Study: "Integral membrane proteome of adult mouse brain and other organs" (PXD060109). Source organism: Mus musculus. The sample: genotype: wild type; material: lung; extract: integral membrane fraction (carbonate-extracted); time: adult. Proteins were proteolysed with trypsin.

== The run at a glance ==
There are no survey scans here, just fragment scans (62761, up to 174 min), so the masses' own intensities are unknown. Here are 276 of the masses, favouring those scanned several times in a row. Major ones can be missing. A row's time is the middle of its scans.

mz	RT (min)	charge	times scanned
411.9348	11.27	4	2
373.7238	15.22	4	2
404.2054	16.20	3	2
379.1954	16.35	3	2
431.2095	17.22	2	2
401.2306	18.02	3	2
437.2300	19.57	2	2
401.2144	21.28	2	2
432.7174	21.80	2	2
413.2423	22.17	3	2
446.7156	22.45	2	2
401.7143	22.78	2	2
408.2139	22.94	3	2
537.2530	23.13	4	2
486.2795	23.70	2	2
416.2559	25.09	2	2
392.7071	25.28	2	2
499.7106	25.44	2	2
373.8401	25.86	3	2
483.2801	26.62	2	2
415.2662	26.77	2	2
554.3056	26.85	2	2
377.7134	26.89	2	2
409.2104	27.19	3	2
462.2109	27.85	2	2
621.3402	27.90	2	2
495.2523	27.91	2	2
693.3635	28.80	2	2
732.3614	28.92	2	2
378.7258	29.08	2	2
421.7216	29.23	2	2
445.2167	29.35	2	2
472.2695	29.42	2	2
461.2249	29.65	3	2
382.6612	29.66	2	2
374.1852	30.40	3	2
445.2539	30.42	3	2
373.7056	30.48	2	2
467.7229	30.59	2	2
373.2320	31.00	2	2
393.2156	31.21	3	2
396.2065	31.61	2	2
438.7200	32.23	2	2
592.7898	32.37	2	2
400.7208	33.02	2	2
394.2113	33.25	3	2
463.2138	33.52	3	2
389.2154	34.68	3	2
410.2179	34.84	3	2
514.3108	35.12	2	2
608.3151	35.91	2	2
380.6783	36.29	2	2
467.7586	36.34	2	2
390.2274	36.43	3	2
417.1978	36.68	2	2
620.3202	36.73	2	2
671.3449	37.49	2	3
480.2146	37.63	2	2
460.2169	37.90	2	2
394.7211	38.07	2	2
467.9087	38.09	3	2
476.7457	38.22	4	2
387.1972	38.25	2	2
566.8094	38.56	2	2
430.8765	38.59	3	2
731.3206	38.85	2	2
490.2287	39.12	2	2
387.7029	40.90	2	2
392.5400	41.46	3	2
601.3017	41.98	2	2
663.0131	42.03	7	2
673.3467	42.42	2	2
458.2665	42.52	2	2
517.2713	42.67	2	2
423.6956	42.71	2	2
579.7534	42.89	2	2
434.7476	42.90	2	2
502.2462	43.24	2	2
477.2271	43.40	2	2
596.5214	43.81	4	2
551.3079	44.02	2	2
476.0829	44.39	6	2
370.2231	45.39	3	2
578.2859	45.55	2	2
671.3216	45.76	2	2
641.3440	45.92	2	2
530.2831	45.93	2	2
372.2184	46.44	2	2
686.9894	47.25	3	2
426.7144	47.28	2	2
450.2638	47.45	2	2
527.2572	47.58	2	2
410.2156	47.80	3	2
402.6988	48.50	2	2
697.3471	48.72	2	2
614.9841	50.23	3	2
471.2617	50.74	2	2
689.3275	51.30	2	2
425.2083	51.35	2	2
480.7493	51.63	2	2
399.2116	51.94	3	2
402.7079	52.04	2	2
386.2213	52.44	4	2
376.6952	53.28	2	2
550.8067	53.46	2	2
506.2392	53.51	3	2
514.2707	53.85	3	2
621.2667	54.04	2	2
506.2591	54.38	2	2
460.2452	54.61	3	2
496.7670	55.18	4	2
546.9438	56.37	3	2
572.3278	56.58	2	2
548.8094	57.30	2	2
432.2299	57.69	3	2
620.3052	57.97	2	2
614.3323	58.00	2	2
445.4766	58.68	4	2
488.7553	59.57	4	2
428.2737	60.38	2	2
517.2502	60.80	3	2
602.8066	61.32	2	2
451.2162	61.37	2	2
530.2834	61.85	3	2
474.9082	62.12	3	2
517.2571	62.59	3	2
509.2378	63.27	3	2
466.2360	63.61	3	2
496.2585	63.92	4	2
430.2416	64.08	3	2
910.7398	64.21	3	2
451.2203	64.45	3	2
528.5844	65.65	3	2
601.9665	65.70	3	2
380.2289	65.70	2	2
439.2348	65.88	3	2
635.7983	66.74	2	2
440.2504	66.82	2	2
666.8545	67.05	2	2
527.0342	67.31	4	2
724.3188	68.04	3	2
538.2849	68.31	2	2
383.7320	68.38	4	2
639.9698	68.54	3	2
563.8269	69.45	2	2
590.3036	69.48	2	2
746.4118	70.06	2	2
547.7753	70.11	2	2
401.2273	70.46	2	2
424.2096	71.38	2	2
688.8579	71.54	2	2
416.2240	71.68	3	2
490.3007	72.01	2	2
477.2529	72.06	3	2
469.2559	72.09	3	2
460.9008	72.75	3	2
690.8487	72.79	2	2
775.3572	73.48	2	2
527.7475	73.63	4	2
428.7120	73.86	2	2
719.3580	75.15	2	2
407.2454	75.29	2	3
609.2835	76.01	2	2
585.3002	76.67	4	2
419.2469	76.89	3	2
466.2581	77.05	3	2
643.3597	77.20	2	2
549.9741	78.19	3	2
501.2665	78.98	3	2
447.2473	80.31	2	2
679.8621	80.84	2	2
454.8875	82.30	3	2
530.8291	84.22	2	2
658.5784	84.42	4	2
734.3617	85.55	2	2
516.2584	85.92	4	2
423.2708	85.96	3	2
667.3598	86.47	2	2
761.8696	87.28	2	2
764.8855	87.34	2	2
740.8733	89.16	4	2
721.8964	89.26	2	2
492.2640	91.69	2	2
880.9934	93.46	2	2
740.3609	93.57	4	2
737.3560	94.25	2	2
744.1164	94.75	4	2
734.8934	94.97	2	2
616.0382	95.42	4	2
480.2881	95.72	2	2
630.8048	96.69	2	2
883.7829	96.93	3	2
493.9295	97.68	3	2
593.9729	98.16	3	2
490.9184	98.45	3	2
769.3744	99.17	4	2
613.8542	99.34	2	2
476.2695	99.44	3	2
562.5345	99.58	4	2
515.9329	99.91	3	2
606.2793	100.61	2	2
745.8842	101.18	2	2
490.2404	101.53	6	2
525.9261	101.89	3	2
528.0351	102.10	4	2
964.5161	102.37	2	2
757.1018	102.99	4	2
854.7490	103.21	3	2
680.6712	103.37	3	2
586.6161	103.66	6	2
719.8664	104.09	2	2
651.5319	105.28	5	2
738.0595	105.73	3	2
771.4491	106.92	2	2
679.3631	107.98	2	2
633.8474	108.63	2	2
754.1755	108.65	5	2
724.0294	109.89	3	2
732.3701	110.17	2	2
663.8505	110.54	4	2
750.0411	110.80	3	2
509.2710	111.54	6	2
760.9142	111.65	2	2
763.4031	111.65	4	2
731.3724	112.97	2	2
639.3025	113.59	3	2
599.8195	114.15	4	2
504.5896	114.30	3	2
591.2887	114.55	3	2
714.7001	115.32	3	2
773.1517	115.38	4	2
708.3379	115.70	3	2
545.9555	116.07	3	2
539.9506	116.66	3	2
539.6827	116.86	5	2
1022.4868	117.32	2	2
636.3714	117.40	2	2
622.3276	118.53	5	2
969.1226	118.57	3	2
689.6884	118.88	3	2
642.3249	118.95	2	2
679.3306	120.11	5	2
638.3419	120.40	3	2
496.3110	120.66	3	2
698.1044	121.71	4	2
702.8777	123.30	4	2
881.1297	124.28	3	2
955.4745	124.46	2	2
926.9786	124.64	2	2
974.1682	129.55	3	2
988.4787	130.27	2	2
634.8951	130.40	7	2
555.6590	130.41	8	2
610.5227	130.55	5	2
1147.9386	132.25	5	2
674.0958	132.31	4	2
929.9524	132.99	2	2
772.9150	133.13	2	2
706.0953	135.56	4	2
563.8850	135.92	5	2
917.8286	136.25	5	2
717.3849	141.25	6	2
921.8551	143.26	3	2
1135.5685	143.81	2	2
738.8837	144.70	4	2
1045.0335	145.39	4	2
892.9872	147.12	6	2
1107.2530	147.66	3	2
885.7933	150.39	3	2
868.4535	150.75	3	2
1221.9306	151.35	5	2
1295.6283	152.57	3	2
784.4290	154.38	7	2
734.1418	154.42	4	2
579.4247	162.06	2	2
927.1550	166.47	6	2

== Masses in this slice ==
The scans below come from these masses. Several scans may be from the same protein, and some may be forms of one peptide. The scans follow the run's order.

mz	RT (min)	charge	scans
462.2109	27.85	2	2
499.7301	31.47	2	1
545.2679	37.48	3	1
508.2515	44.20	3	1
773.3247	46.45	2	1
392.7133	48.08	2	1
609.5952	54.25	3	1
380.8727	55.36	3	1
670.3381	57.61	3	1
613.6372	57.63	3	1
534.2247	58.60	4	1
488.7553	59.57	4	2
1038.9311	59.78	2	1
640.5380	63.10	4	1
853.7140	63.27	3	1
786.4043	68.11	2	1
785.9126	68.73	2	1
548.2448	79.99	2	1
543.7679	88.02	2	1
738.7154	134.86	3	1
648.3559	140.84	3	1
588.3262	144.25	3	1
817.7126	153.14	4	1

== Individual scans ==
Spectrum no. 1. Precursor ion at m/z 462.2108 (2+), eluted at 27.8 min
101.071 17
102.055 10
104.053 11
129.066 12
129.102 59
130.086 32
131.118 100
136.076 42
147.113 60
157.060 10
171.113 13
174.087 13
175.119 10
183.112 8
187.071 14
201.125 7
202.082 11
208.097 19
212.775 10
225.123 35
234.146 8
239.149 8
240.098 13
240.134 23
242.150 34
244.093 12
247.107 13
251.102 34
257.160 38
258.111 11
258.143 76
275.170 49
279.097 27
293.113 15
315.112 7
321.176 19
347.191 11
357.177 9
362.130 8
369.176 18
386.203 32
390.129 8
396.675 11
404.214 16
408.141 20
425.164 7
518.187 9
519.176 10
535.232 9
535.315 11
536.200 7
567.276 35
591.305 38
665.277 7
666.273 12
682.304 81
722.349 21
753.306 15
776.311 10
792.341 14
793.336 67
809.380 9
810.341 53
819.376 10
Call: IGSMDDSAK
Confidence: confident
Peak annotations: {"y1": 147.113, "y5": 535.232, "y6": 666.273, "y7": 753.306, "y8": 810.341, "b2": 171.113, "b3": 258.143, "y1-H2O": 129.102, "y1-NH3": 130.086, "y2-NH3": 201.125, "b3-H2O": 240.134, "immonium M": 104.053}

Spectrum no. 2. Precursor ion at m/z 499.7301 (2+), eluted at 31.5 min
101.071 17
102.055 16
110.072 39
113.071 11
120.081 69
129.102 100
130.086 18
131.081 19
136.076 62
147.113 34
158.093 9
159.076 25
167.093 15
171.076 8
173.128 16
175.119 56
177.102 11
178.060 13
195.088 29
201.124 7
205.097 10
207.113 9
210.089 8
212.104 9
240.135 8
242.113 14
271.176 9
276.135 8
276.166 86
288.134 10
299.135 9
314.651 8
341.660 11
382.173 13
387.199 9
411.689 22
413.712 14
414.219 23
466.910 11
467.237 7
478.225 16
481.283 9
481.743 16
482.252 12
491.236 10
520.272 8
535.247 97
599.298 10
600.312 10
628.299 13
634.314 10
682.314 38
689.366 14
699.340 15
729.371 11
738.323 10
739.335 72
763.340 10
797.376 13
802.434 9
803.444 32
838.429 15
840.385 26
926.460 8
Call: ASTGFGSN(+0.98)TR
Confidence: confident
Peak annotations: {"y1": 175.119, "y2": 276.166, "y4": 478.225, "y5": 535.247, "y6": 682.314, "y6^2+": 341.660, "y7": 739.335, "y8": 840.385, "b2": 159.076, "y1-NH3": 158.093, "y8-H2O^2+": 411.689, "b3-H2O": 242.113, "b4-H2O": 299.135, "a2": 131.081, "internal GF-CO": 177.102, "internal GF": 205.097, "immonium F": 120.081}

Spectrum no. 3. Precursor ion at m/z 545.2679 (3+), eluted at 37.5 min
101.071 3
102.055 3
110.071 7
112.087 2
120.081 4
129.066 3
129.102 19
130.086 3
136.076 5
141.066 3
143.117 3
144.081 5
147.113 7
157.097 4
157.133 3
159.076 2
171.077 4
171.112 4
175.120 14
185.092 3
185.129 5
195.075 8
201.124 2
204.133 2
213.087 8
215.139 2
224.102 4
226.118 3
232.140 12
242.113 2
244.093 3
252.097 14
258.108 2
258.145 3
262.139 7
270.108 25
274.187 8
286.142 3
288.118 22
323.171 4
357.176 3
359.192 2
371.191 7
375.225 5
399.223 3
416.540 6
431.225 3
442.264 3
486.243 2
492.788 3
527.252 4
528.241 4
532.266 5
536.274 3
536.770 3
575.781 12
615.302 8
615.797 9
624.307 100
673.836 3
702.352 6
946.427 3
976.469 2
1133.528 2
Call: (+42.01)-STGVPSGSSAATGSNRR
Confidence: probable
Peak annotations: {"y1": 175.120, "y11^2+": 532.266, "y12^2+": 575.781, "y13^2+": 624.307, "y14^2+": 673.836, "y15^2+": 702.352, "b3": 288.118, "y12-NH3": 1133.528, "y13-H2O^2+": 615.302, "y13-NH3^2+": 615.797, "b2-H2O": 213.087, "b3-H2O": 270.108, "a1": 102.055, "internal GV-CO": 129.102, "internal TG-H2O": 141.066, "internal GV": 157.097, "internal TG": 159.076, "internal PS": 185.092, "internal PSG-H2O": 224.102, "internal PSG": 242.113, "internal TGV": 258.145, "immonium R-NH3": 112.087}

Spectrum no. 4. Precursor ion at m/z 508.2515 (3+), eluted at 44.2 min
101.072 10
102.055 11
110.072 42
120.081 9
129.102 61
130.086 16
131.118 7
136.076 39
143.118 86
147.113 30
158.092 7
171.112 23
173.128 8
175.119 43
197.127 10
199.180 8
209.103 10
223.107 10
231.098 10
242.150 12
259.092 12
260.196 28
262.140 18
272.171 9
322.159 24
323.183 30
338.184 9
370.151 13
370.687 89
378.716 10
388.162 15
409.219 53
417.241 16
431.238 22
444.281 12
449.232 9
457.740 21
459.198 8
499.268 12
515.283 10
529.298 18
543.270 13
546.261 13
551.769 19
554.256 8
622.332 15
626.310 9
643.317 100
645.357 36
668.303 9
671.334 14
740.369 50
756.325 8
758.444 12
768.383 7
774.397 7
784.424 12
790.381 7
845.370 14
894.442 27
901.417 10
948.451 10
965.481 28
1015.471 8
Call: AVSYHASGQNVAYR
Confidence: confident
Peak annotations: {"y1": 175.119, "y2": 338.184, "y3": 409.219, "y5": 622.332, "y8": 894.442, "y9": 965.481, "y10^2+": 551.769, "b2": 171.112, "b9": 901.417, "b10": 1015.471, "y1-NH3": 158.092, "y7-NH3": 790.381, "y9-NH3": 948.451, "y12-NH3^2+": 668.303, "a2": 143.118, "internal SYH-H2O": 370.151, "internal SYH": 388.162, "internal SYHA": 459.198, "immonium Q": 101.072, "immonium H": 110.072, "immonium Y": 136.076}

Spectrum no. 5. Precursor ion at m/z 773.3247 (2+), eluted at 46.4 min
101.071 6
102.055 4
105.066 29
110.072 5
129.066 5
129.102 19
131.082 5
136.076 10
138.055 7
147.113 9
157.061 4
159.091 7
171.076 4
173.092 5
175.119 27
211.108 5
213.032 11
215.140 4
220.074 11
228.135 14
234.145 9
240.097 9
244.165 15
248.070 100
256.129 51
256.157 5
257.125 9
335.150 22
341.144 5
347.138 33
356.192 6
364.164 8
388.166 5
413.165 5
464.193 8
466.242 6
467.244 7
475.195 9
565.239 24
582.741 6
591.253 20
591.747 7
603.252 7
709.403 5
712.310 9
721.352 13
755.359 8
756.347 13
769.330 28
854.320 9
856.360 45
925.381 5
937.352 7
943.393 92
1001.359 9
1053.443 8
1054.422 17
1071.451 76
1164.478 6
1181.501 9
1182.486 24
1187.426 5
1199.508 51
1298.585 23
Call: SC(+57.02)VQQSSGFTEC(+57.02)R
Confidence: confident
Peak annotations: {"y1": 175.119, "y2": 335.150, "y3": 464.193, "y4": 565.239, "y5": 712.310, "y6": 769.330, "y7": 856.360, "y8": 943.393, "y9": 1071.451, "y10": 1199.508, "y11": 1298.585, "b2": 248.070, "b3": 347.138, "b4": 475.195, "b5": 603.252, "y8-H2O": 925.381, "y9-H2O": 1053.443, "y9-NH3": 1054.422, "y10-H2O": 1181.501, "y10-NH3": 1182.486, "y10-H2O^2+": 591.253, "y10-NH3^2+": 591.747, "a2": 220.074, "internal VQ": 228.135, "internal QQ": 257.125, "internal VQQ": 356.192, "internal C(+57.02)VQ": 388.166, "immonium Q": 101.071, "immonium E": 102.055}

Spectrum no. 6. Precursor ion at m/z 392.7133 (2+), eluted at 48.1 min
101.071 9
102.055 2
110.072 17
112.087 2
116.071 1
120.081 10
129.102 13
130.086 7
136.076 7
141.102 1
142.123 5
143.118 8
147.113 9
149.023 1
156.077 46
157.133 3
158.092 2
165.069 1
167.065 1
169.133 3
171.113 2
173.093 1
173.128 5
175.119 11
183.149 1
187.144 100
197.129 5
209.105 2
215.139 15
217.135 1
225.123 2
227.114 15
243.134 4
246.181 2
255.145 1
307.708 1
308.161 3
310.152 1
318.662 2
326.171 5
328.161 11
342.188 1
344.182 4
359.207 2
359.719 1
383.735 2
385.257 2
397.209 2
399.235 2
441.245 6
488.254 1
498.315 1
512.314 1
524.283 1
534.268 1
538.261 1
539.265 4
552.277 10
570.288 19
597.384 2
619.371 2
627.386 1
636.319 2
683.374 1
Call: TIELTAH
Confidence: confident
Peak annotations: {"y1": 156.077, "y2": 227.114, "y3": 328.161, "y4": 441.245, "y5": 570.288, "y6": 683.374, "y6^2+": 342.188, "b2": 215.139, "b3": 344.182, "y2-H2O": 209.105, "y3-H2O": 310.152, "y5-H2O": 552.277, "b2-H2O": 197.129, "b3-H2O": 326.171, "a2": 187.144, "internal TA": 173.093, "internal IE-H2O": 225.123, "internal IE": 243.134, "immonium E": 102.055, "immonium H": 110.072}

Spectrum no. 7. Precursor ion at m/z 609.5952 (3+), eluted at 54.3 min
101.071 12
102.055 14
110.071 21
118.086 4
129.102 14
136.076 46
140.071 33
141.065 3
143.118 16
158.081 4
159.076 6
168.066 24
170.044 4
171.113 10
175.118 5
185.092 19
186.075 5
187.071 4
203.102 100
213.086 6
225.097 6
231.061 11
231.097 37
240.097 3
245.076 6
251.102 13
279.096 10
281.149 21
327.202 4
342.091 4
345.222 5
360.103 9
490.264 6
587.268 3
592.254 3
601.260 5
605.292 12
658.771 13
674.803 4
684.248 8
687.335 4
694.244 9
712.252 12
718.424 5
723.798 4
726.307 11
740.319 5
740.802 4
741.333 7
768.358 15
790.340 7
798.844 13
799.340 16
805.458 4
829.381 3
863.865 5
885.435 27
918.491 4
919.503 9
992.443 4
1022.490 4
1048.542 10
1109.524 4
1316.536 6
Call: TEDDEQSHPTKYDYV
Confidence: confident
Peak annotations: {"y1": 118.086, "y2": 281.149, "y5": 687.335, "y7": 885.435, "y8": 1022.490, "y9": 1109.524, "y12^2+": 741.333, "y13^2+": 798.844, "b2": 231.097, "b2-H2O": 213.086, "a2": 203.102, "internal SH": 225.097, "internal DD": 231.061, "internal ED": 245.076, "internal YD-CO": 251.102, "internal YD": 279.096, "internal PTK": 327.202, "internal EDD-H2O": 342.091, "internal EDD": 360.103, "internal PTKY": 490.264, "internal PTKYD": 605.292, "internal PTKYDY": 768.358, "immonium Q": 101.071, "immonium E": 102.055, "immonium H": 110.071, "immonium Y": 136.076, "y13^2+ M+1": 799.340}

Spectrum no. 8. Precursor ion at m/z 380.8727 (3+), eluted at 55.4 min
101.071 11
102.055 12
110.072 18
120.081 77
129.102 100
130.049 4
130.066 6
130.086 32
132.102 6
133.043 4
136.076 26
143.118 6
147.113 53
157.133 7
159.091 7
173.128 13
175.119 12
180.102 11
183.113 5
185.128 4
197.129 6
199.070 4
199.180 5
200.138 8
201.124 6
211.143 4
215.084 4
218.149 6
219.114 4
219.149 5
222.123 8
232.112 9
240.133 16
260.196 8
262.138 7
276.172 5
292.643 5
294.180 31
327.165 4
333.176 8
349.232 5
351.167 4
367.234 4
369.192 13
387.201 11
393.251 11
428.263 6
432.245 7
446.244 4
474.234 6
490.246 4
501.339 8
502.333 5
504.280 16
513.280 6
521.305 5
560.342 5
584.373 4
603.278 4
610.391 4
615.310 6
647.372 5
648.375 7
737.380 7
Call: QKFSEQVFK
Confidence: confident
Peak annotations: {"y1": 147.113, "y2": 294.180, "y3": 393.251, "y3^2+": 197.129, "y4": 521.305, "y6": 737.380, "y6^2+": 369.192, "y1-H2O": 129.102, "y1-NH3": 130.086, "y2-H2O": 276.172, "y4-NH3": 504.280, "b2-NH3": 240.133, "b2-H2O^2+": 120.081, "b3-NH3": 387.201, "b4-NH3": 474.234, "b5-NH3": 603.278, "a1": 101.071, "immonium E": 102.055}

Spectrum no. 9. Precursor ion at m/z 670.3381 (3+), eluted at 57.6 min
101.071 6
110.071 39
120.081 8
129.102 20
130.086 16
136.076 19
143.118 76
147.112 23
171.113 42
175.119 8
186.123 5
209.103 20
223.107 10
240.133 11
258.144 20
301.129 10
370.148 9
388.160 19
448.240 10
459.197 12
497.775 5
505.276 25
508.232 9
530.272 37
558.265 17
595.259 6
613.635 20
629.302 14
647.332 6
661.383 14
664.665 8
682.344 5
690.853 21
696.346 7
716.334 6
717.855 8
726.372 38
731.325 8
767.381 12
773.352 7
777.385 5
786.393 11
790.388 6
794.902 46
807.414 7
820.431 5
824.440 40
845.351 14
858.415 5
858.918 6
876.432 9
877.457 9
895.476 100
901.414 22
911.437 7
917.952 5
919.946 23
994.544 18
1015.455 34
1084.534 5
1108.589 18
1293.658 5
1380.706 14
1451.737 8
Against scan 4, this peptide measures about 486.26 Da heavier. Recurring here: that scan's b2, b9 and b10. Shifted by that mass: scan 4's y2 to 824.440 (y7 here), y3 to 895.476 (y8 here), y5 to 1108.589 (y10 here), y8 to 1380.706 (y13 here), y9 to 1451.737 (y14 here).
Call: AVSYHASGQNVAYRPGGFK
Confidence: confident
Peak annotations: {"y1": 147.112, "y5": 505.276, "y7": 824.440, "y8": 895.476, "y8^2+": 448.240, "y9": 994.544, "y9^2+": 497.775, "y10": 1108.589, "y12": 1293.658, "y12^2+": 647.332, "y13": 1380.706, "y13^2+": 690.853, "y14": 1451.737, "y14^2+": 726.372, "y15^2+": 794.902, "y16^2+": 876.432, "y17^2+": 919.946, "y17^3+": 613.635, "b2": 171.113, "b3": 258.144, "b5": 558.265, "b6": 629.302, "b7": 716.334, "b8": 773.352, "b9": 901.414, "b10": 1015.455, "b10^2+": 508.232, "b17^2+": 858.415, "y1-H2O": 129.102, "y1-NH3": 130.086, "y7-NH3": 807.414, "y13-NH3^2+": 682.344, "y14-NH3^2+": 717.855, "y15-NH3^2+": 786.393, "y17-NH3^2+": 911.437, "b3-H2O": 240.133, "a2": 143.118, "a5": 530.272, "prec-NH3^3+": 664.665, "internal HA": 209.103, "internal YH": 301.129, "internal SYH-H2O": 370.148, "internal SYH": 388.160, "internal SYHA": 459.197, "immonium Q": 101.071, "immonium H": 110.071, "immonium F": 120.081, "immonium Y": 136.076, "b17^2+ M+1": 858.918}

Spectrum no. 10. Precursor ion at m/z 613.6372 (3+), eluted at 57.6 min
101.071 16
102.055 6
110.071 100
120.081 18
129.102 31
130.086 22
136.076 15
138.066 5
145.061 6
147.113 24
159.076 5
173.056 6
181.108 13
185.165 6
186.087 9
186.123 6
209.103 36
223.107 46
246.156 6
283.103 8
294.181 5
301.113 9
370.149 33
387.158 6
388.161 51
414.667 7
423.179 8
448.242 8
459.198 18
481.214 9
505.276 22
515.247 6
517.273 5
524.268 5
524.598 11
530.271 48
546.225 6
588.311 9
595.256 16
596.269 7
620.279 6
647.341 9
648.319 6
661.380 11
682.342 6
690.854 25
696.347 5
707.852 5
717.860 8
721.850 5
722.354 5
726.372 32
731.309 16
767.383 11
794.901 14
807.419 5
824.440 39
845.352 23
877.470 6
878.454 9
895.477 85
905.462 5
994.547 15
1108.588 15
Compared with scan 9, this peptide measures about 170.10 Da lighter. Shared peaks include scan 9's y8, y8^2+, y9, y10, y12^2+, y13^2+, y14^2+ and y15^2+. Shifted by that mass: that scan's b5 to 388.161 (b3 here), b6 to 459.198 (b4 here), b7 to 546.225 (b5 here), b9 to 731.309 (b7 here), b10 to 845.352 (b8 here).
Call: SYHASGQNVAYRPGGFK
Confidence: confident
Peak annotations: {"y1": 147.113, "y2": 294.181, "y5": 505.276, "y6": 661.380, "y7": 824.440, "y8": 895.477, "y8^2+": 448.242, "y9": 994.547, "y10": 1108.588, "y12^2+": 647.341, "y13^2+": 690.854, "y14^2+": 726.372, "y15^2+": 794.901, "y15^3+": 530.271, "b3": 388.161, "b4": 459.198, "b5": 546.225, "b7": 731.309, "b8": 845.352, "b8^2+": 423.179, "y1-H2O": 129.102, "y1-NH3": 130.086, "y7-NH3": 807.419, "y8-NH3": 878.454, "y13-NH3^2+": 682.342, "y14-NH3^2+": 717.860, "b3-H2O": 370.149, "b8-NH3^2+": 414.667, "a2": 223.107, "internal SG": 145.061, "internal AS": 159.076, "internal HA-CO": 181.108, "internal GQ": 186.087, "internal HA": 209.103, "internal SGQN": 387.158, "immonium Q": 101.071, "immonium H": 110.071, "immonium F": 120.081, "immonium Y": 136.076}

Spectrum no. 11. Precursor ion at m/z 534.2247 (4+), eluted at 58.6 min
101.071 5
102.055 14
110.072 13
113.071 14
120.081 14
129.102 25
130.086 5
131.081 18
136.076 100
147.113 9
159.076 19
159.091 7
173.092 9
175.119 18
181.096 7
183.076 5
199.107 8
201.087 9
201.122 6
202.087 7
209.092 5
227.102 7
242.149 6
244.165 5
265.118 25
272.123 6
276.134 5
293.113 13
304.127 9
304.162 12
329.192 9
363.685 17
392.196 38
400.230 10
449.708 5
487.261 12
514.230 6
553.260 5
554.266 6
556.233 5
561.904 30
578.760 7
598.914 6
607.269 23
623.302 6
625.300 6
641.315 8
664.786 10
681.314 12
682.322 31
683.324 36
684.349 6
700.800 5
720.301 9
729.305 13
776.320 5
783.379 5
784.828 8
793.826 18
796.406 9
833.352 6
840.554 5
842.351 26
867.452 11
Call: GTYEPEEDWEDH(+57.02)REER
Confidence: possible
Close rivals: GTYEPEEDWEDHRE(+57.02)ER (unlikely)
The site of the modification is ambiguous.
Peak annotations, assuming the first: {"y1": 175.119, "y2": 304.162, "y5": 783.379, "y5^2+": 392.196, "y6^2+": 449.708, "y7^2+": 514.230, "y8^2+": 607.269, "y9^2+": 664.786, "y10^2+": 729.305, "y11^2+": 793.826, "y12^2+": 842.351, "y12^3+": 561.904, "b2": 159.076, "y10-H2O^2+": 720.301, "y11-H2O^2+": 784.828, "y12-H2O^2+": 833.352, "b3-H2O": 304.127, "a2": 131.081, "internal EP-CO": 199.107, "internal EP-H2O": 209.092, "internal EP": 227.102, "internal TY": 265.118, "internal YE": 293.113, "immonium E": 102.055, "immonium H": 110.072, "immonium Y": 136.076, "immonium W": 159.091}

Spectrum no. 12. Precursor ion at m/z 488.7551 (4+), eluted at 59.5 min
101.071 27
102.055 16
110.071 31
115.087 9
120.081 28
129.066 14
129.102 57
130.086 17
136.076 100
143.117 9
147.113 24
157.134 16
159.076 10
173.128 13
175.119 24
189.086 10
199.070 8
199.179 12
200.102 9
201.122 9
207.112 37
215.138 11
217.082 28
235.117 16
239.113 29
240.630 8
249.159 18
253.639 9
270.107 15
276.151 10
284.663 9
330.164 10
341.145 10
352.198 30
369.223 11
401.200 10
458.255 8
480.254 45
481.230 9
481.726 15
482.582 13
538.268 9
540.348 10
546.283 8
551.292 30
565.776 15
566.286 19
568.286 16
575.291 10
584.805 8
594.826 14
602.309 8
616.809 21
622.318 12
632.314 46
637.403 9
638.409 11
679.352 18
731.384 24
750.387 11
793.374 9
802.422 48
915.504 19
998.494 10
Call: THLQAQAASEIAVGHQYK
Confidence: confident
Peak annotations: {"y1": 147.113, "y4": 575.291, "y5": 632.314, "y6": 731.384, "y7": 802.422, "y8": 915.504, "y8^2+": 458.255, "y10^2+": 566.286, "b2": 239.113, "b3": 352.198, "b4": 480.254, "b4^2+": 240.630, "b5": 551.292, "b5^2+": 276.151, "b6": 679.352, "b7": 750.387, "y1-H2O": 129.102, "y1-NH3": 130.086, "b12-H2O^2+": 602.309, "internal AS": 159.076, "internal SE-CO": 189.086, "internal SE-H2O": 199.070, "internal QA": 200.102, "internal SE": 217.082, "internal SEI": 330.164, "internal ASEI": 401.200, "immonium Q": 101.071, "immonium E": 102.055, "immonium H": 110.071, "immonium Y": 136.076}

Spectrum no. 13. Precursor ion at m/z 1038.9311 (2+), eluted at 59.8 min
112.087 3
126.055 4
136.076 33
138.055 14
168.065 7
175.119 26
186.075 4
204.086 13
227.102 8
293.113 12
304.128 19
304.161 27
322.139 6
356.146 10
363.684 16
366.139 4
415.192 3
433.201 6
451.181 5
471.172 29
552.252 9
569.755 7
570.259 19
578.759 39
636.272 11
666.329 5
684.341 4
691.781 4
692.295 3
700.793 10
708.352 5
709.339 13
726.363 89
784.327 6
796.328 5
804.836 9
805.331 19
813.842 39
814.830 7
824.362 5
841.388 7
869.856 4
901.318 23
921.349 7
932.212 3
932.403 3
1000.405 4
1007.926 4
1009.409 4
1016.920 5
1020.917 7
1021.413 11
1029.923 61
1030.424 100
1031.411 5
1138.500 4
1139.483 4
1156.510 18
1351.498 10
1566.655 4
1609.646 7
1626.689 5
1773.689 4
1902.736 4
Call: GTYEPEEDWEDHREER
Confidence: confident
Peak annotations: {"y1": 175.119, "y2": 304.161, "y3": 433.201, "y5": 726.363, "y6": 841.388, "y8": 1156.510, "y8^2+": 578.759, "y9^2+": 636.272, "y10^2+": 700.793, "y12^2+": 813.842, "b3": 322.139, "b4": 451.181, "b8": 921.349, "b11": 1351.498, "b14": 1773.689, "b15": 1902.736, "y3-H2O": 415.192, "y5-H2O": 708.352, "y5-NH3": 709.339, "y6-NH3": 824.362, "y8-H2O": 1138.500, "y8-NH3": 1139.483, "y8-H2O^2+": 569.755, "y10-H2O^2+": 691.781, "y12-NH3": 1609.646, "y12-H2O^2+": 804.836, "y12-NH3^2+": 805.331, "y13-NH3^2+": 869.856, "b3-H2O": 304.128, "prec-H2O^2+": 1029.923, "prec-NH3^2+": 1030.424, "internal EP": 227.102, "internal YE": 293.113, "internal EPE": 356.146, "internal PEED": 471.172, "internal HREE": 552.252, "immonium R-NH3": 112.087, "immonium Y": 136.076}

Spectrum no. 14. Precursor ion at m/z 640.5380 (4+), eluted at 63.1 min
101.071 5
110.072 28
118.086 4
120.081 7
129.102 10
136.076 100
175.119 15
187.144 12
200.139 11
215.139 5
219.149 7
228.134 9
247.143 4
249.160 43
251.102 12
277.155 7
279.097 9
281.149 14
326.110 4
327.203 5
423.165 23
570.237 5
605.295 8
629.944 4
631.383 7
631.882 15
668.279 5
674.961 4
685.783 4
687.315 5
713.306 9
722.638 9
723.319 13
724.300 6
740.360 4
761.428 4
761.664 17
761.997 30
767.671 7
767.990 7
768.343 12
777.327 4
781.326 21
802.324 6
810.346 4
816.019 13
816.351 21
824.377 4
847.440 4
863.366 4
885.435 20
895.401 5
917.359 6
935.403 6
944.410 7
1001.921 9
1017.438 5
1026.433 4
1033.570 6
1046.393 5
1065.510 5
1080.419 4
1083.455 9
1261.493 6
Relative to scan 7, the neutral mass is about 732.36 Da heavier. Shared peaks include scan 7's y1, y2 and y7.
Call: IYDGGARTEDDEQSHPTKYDYV
Confidence: probable
Peak annotations: {"y1": 118.086, "y2": 281.149, "y7": 885.435, "y14^2+": 863.366, "y19^3+": 723.319, "y20^3+": 761.664, "y21^3+": 816.019, "b2": 277.155, "a2": 249.160, "internal PTK": 327.203, "internal PTKYD": 605.295, "immonium Q": 101.071, "immonium H": 110.072, "immonium Y": 136.076, "y20^3+ M+1": 761.997, "y21^3+ M+1": 816.351}

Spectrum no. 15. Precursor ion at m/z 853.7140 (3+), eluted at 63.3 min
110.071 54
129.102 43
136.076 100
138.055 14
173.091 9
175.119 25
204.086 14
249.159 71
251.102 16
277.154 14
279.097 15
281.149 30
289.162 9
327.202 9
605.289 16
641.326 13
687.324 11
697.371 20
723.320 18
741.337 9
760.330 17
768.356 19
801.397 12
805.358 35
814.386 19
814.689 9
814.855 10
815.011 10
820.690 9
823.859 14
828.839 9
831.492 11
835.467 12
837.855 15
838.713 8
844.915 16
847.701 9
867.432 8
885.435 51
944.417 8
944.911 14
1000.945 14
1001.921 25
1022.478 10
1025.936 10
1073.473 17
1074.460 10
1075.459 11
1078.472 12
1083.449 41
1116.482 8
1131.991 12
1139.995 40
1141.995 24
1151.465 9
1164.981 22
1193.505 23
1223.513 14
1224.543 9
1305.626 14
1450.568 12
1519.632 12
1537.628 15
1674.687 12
Same neutral mass as scan 14, in a different charge state and at about the same time. Shared peaks include that scan's b2, y2, y7 and y19^3+.
Call: IYDGGARTEDDEQSHPTKYDYV
Confidence: probable
Peak annotations: {"y2": 281.149, "y5": 687.324, "y7": 885.435, "y8": 1022.478, "y12^2+": 741.337, "y19^3+": 723.320, "y20^2+": 1141.995, "y21^2+": 1223.513, "b2": 277.154, "b10": 1078.472, "b11": 1193.505, "b14": 1537.628, "b15": 1674.687, "b15^2+": 837.855, "b18^2+": 1000.945, "b20^2+": 1139.995, "y7-H2O": 867.432, "y19-H2O^2+": 1075.459, "b14-H2O": 1519.632, "b14-H2O^2+": 760.330, "b15-H2O^2+": 828.839, "b19-H2O^2+": 1073.473, "a2": 249.159, "prec-H2O^3+": 847.701, "internal YD-CO": 251.102, "internal YD": 279.097, "internal PTK": 327.202, "internal PTKYD": 605.289, "internal PTKYDY": 768.356, "immonium H": 110.071, "immonium Y": 136.076}

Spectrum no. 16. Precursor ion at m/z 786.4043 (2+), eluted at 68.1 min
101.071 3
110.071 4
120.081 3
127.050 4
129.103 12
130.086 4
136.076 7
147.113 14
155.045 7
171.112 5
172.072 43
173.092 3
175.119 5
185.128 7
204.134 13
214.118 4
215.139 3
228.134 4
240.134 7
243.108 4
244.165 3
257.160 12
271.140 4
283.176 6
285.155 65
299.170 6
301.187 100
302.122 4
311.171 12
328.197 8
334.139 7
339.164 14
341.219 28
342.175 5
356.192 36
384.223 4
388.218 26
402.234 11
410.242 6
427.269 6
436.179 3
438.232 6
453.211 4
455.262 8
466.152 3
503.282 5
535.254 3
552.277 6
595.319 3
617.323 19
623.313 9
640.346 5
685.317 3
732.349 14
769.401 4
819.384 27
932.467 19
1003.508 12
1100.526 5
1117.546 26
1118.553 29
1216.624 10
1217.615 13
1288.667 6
Call: GNLAVNALSN(+0.98)NTTPGK
Confidence: probable
Peak annotations: {"y1": 147.113, "y2": 204.134, "y3": 301.187, "y4": 402.234, "y5": 503.282, "y6": 617.323, "y7": 732.349, "y8": 819.384, "y9": 932.467, "y10": 1003.508, "y11": 1117.546, "y12": 1216.624, "b2": 172.072, "b3": 285.155, "b4": 356.192, "b5": 455.262, "b7": 640.346, "y1-H2O": 129.103, "y1-NH3": 130.086, "y3-H2O": 283.176, "y4-H2O": 384.223, "y11-NH3": 1100.526, "b2-NH3": 155.045, "b4-NH3": 339.164, "b5-NH3": 438.232, "b6-NH3": 552.277, "b7-NH3": 623.313, "a3": 257.160, "a4": 328.197, "a5": 427.269, "internal AV": 171.112, "internal LA": 185.128, "internal VN": 214.118, "internal NL": 228.134, "internal NLA": 299.170, "y11 M+1": 1118.553}

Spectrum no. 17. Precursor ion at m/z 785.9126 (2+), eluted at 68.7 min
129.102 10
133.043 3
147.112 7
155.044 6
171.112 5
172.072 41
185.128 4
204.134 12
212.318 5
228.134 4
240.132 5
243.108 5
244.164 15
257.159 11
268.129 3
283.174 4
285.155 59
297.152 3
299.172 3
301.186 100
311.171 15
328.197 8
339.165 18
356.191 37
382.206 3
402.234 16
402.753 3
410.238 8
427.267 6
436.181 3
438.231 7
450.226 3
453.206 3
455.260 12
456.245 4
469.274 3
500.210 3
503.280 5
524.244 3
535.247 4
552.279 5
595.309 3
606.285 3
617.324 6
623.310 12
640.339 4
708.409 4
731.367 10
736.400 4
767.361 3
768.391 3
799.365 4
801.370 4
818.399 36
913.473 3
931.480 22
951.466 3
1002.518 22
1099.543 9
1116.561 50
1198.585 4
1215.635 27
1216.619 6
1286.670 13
Compared with scan 16, this peptide measures about 0.98 Da lighter. Shared peaks include scan 16's b5, b7, y1, y2, y3, y4, y5 and y6. Moved by the same mass: that scan's y7 to 731.367, y8 to 818.399, y9 to 931.480, y10 to 1002.518, y11 to 1116.561.
Call: GNLAVNALSNNTTPGK
Confidence: confident
Peak annotations: {"y1": 147.112, "y2": 204.134, "y3": 301.186, "y4": 402.234, "y5": 503.280, "y6": 617.324, "y7": 731.367, "y8": 818.399, "y9": 931.480, "y10": 1002.518, "y11": 1116.561, "y12": 1215.635, "y13": 1286.670, "b2": 172.072, "b3": 285.155, "b4": 356.191, "b5": 455.260, "b7": 640.339, "y1-H2O": 129.102, "y3-H2O": 283.174, "y8-NH3": 801.370, "y9-H2O": 913.473, "y11-NH3": 1099.543, "b2-NH3": 155.044, "b3-NH3": 268.129, "b4-NH3": 339.165, "b5-NH3": 438.231, "b6-NH3": 552.279, "b7-NH3": 623.310, "b8-NH3": 736.400, "a3": 257.159, "a4": 328.197, "a5": 427.267, "internal AV": 171.112, "internal LA": 185.128, "internal NL": 228.134, "internal NLA": 299.172}

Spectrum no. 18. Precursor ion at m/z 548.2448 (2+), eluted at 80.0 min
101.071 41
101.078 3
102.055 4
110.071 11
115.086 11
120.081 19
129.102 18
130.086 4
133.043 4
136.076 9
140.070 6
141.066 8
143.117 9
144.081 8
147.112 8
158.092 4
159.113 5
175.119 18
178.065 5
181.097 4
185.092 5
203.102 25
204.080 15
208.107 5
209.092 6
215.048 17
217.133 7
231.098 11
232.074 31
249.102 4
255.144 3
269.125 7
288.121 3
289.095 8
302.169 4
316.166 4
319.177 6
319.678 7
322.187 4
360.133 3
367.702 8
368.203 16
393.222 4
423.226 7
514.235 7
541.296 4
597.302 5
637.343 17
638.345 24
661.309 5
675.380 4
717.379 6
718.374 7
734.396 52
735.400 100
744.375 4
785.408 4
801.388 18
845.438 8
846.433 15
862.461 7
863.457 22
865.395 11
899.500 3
Call: TEGFFGM(+15.99)YK
Confidence: probable
Peak annotations: {"y1": 147.112, "y4": 514.235, "y5": 661.309, "y7": 865.395, "b2": 231.098, "b3": 288.121, "y1-H2O": 129.102, "y1-NH3": 130.086, "y5-CH4SO": 597.302, "y6-CH4SO": 744.375, "a2": 203.102, "immonium E": 102.055, "immonium F": 120.081, "immonium Y": 136.076}

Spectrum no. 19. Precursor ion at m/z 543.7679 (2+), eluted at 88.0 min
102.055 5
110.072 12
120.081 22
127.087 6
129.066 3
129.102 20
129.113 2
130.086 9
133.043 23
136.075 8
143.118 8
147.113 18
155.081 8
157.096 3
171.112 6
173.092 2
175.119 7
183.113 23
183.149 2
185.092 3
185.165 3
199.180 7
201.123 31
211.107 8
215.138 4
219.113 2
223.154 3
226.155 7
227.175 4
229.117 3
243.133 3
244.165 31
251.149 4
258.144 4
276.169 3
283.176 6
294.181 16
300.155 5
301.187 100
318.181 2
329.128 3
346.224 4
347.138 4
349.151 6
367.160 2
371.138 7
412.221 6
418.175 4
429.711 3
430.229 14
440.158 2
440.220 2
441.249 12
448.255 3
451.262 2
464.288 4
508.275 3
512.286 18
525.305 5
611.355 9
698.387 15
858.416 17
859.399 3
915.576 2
Call: EVC(+57.02)SVAFFK
Confidence: confident
Peak annotations: {"y1": 147.113, "y2": 294.181, "y3": 441.249, "y4": 512.286, "y5": 611.355, "y6": 698.387, "y7": 858.416, "y7^2+": 429.711, "b2": 229.117, "y1-H2O": 129.102, "y1-NH3": 130.086, "y2-H2O": 276.169, "b2-H2O": 211.107, "b3-H2O": 371.138, "a1": 102.055, "a2": 201.123, "internal SVA": 258.144, "internal VAF": 318.181, "internal VC(+57.02)S-H2O": 329.128, "internal VC(+57.02)S": 347.138, "internal C(+57.02)SVA": 418.175, "immonium F": 120.081, "immonium C(cam)": 133.043}

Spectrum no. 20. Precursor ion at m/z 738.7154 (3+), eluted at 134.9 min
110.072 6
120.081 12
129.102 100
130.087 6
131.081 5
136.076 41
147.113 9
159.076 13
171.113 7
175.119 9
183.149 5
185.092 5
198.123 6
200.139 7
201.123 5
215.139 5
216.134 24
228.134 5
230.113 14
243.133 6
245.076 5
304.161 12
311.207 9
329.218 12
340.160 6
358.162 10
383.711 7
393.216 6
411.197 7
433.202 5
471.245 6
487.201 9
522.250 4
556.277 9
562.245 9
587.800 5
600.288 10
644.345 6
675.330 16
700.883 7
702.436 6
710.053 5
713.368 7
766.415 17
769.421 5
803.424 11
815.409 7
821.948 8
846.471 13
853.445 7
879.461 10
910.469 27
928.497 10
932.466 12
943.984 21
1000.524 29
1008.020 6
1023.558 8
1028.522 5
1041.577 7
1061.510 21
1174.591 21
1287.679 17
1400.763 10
Call: SAAAGALAGVMGAYLGSPIYM(+15.99)VK
Confidence: confident
Peak annotations: {"y1": 147.113, "y3": 393.216, "y4": 556.277, "y6": 766.415, "y6^2+": 383.711, "y7": 853.445, "y8": 910.469, "y9": 1023.558, "b2": 159.076, "b3": 230.113, "b10": 769.421, "b13": 1028.522, "y1-H2O": 129.102, "y1-NH3": 130.087, "y3-CH4SO": 329.218, "y8-CH4SO": 846.471, "b5-H2O": 340.160, "b6-H2O": 411.197, "a2": 131.081, "a13": 1000.524, "internal AGV": 228.134, "immonium Y": 136.076}

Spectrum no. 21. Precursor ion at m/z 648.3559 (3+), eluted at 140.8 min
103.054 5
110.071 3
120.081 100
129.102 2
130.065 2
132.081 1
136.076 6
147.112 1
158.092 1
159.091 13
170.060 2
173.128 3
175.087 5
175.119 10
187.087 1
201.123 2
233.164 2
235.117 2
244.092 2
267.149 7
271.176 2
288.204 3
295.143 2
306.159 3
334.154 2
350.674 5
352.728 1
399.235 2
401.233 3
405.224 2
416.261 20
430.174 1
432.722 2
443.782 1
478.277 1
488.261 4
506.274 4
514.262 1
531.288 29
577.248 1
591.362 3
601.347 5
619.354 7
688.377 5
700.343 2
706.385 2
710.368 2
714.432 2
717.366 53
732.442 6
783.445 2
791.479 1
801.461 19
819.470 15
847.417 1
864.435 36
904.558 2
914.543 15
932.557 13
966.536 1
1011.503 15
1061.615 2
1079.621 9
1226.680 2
Call: LGPHTILSLFFWDQLR
Confidence: confident
Peak annotations: {"y1": 175.119, "y2": 288.204, "y3": 416.261, "y4": 531.288, "y5": 717.366, "y6": 864.435, "y6^2+": 432.722, "y7": 1011.503, "b4": 405.224, "b5": 506.274, "b6": 619.354, "b7": 732.442, "b8": 819.470, "b9": 932.557, "b10": 1079.621, "b11": 1226.680, "y1-NH3": 158.092, "y2-NH3": 271.176, "y3-NH3": 399.235, "y4-NH3": 514.262, "y5-NH3": 700.343, "y5-NH3^2+": 350.674, "y6-NH3": 847.417, "b5-H2O": 488.261, "b6-H2O": 601.347, "b7-H2O": 714.432, "b8-H2O": 801.461, "b8-H2O^2+": 401.233, "b9-H2O": 914.543, "b10-H2O": 1061.615, "a5": 478.277, "a6": 591.362, "a8": 791.479, "a9": 904.558, "internal LS-CO": 173.128, "internal LS": 201.123, "internal PH": 235.117, "internal DQ": 244.092, "internal FF-CO": 267.149, "internal FF": 295.143, "internal FW-CO": 306.159, "internal FW": 334.154, "internal WDQ": 430.174, "immonium H": 110.071, "immonium F": 120.081, "immonium W": 159.091}

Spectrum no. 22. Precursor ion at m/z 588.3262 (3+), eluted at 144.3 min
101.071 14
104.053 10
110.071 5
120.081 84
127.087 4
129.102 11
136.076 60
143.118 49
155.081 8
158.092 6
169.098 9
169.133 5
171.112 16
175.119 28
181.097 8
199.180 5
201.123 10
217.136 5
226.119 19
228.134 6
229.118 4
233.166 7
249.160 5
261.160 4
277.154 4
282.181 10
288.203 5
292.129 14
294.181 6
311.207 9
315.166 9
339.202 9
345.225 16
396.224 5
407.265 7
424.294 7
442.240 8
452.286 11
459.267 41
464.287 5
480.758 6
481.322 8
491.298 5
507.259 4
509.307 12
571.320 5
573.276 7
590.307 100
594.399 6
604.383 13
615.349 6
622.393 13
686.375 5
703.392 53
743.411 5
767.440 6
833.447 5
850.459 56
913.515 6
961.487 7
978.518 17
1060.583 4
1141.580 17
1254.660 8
Call: GLGPALLYQFLMNGIR
Confidence: confident
Peak annotations: {"y1": 175.119, "y2": 288.203, "y3": 345.225, "y4": 459.267, "y5": 590.307, "y6": 703.392, "y7": 850.459, "y8": 978.518, "y9": 1141.580, "y10": 1254.660, "b2": 171.112, "b3": 228.134, "b5": 396.224, "b6": 509.307, "b7": 622.393, "b9": 913.515, "b10": 1060.583, "y1-NH3": 158.092, "y4-NH3": 442.240, "y5-NH3": 573.276, "y8-NH3": 961.487, "b6-H2O": 491.298, "b7-H2O": 604.383, "b8-H2O": 767.440, "a2": 143.118, "a7": 594.399, "internal GP-CO": 127.087, "internal GP": 155.081, "internal PA": 169.098, "internal GPA": 226.119, "internal FL-CO": 233.166, "internal LY-CO": 249.160, "internal FL": 261.160, "internal LY": 277.154, "internal PAL": 282.181, "internal YQ": 292.129, "internal LGPA": 339.202, "immonium Q": 101.071, "immonium M": 104.053, "immonium F": 120.081, "immonium Y": 136.076}

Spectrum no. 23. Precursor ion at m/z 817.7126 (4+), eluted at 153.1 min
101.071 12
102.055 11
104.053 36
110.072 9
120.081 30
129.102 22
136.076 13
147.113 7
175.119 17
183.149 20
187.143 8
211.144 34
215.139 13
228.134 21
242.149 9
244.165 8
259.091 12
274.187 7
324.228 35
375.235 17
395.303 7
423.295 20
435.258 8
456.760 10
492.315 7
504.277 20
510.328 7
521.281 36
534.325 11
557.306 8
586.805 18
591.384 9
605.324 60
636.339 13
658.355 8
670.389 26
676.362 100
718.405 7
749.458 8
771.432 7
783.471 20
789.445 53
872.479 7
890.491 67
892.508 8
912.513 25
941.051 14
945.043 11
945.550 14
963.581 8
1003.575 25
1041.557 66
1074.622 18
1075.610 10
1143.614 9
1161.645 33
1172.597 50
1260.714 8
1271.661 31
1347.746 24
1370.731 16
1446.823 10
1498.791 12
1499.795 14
Call: KGGISNILEEMVVQPLLVSVSALTLATETVR
Confidence: confident
Peak annotations: {"y1": 175.119, "y2": 274.187, "y3": 375.235, "y4": 504.277, "y5": 605.324, "y6": 676.362, "y7": 789.445, "y8": 890.491, "y9": 1003.575, "y10": 1074.622, "y11": 1161.645, "y12": 1260.714, "y13": 1347.746, "y14": 1446.823, "b6": 557.306, "b7": 670.389, "b8": 783.471, "b9": 912.513, "b9^2+": 456.760, "b10": 1041.557, "b10^2+": 521.281, "b11": 1172.597, "b11^2+": 586.805, "b12": 1271.661, "b12^2+": 636.339, "b13": 1370.731, "b14": 1498.791, "y6-H2O": 658.355, "y7-H2O": 771.432, "y8-H2O": 872.479, "internal PL-CO": 183.149, "internal LT-CO": 187.143, "internal PL": 211.144, "internal LT": 215.139, "internal NI": 228.134, "internal EE": 259.091, "internal PLL": 324.228, "internal PLLV": 423.295, "internal PLLVS": 510.328, "immonium Q": 101.071, "immonium E": 102.055, "immonium M": 104.053, "b14 M+1": 1499.795}

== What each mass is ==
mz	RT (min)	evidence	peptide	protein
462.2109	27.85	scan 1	IGSMDDSAK	Cldn18
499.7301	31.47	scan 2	ASTGFGSN(+0.98)TR	Cldn18
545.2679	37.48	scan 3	(+42.01)-STGVPSGSSAATGSNRR	Vamp3
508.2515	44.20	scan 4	AVSYHASGQNVAYR	Cldn18
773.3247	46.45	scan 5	SC(+57.02)VQQSSGFTEC(+57.02)R	Cldn18
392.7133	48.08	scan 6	TIELTAH	Aqp5
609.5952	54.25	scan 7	TEDDEQSHPTKYDYV	Cldn18
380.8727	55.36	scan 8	QKFSEQVFK	Flot1
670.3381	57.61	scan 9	AVSYHASGQNVAYRPGGFK	Cldn18
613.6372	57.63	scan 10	SYHASGQNVAYRPGGFK	Cldn18
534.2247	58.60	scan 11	GTYEPEEDWEDH(+57.02)REER (uncertain)	Aqp5, if the peptide is right
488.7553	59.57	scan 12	THLQAQAASEIAVGHQYK	Slc25a35
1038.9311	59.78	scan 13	GTYEPEEDWEDHREER	Aqp5
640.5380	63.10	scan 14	IYDGGARTEDDEQSHPTKYDYV	Cldn18
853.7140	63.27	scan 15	IYDGGARTEDDEQSHPTKYDYV	Cldn18
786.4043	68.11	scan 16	GNLAVNALSN(+0.98)NTTPGK	Aqp5
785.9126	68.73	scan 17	GNLAVNALSNNTTPGK	Aqp5
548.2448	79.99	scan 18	TEGFFGM(+15.99)YK	Slc25a35
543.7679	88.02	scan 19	EVC(+57.02)SVAFFK	Aqp5
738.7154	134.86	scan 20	SAAAGALAGVMGAYLGSPIYM(+15.99)VK	Slc25a35
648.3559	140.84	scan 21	LGPHTILSLFFWDQLR	Slc25a35
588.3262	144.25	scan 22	GLGPALLYQFLMNGIR	Slc25a35
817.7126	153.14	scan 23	KGGISNILEEMVVQPLLVSVSALTLATETVR	Cct4

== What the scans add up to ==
- Scans 1, 2, 4, 5, 7, 9, 10, 14 and 15: 8 peptides of Claudin-18 (Cldn18, P56857). These scans cover residues 52-64, 106-114, 211-239 and 243-264 of its 264 residues.
- Scans 6, 13, 16, 17 and 19: 4 peptides of Aquaporin-5 (Aqp5, Q9WTY4). These scans cover residues 4-12, 115-130, 241-256 and 259-265 of its 265 residues. Scan 11 may belong here too.
- Scans 12, 18, 20, 21 and 22: 5 peptides of Solute carrier family 25 member 35 (Slc25a35, Q5SWT3). These scans cover residues 65-80, 105-145, 260-268 and 277-292 of its 300 residues.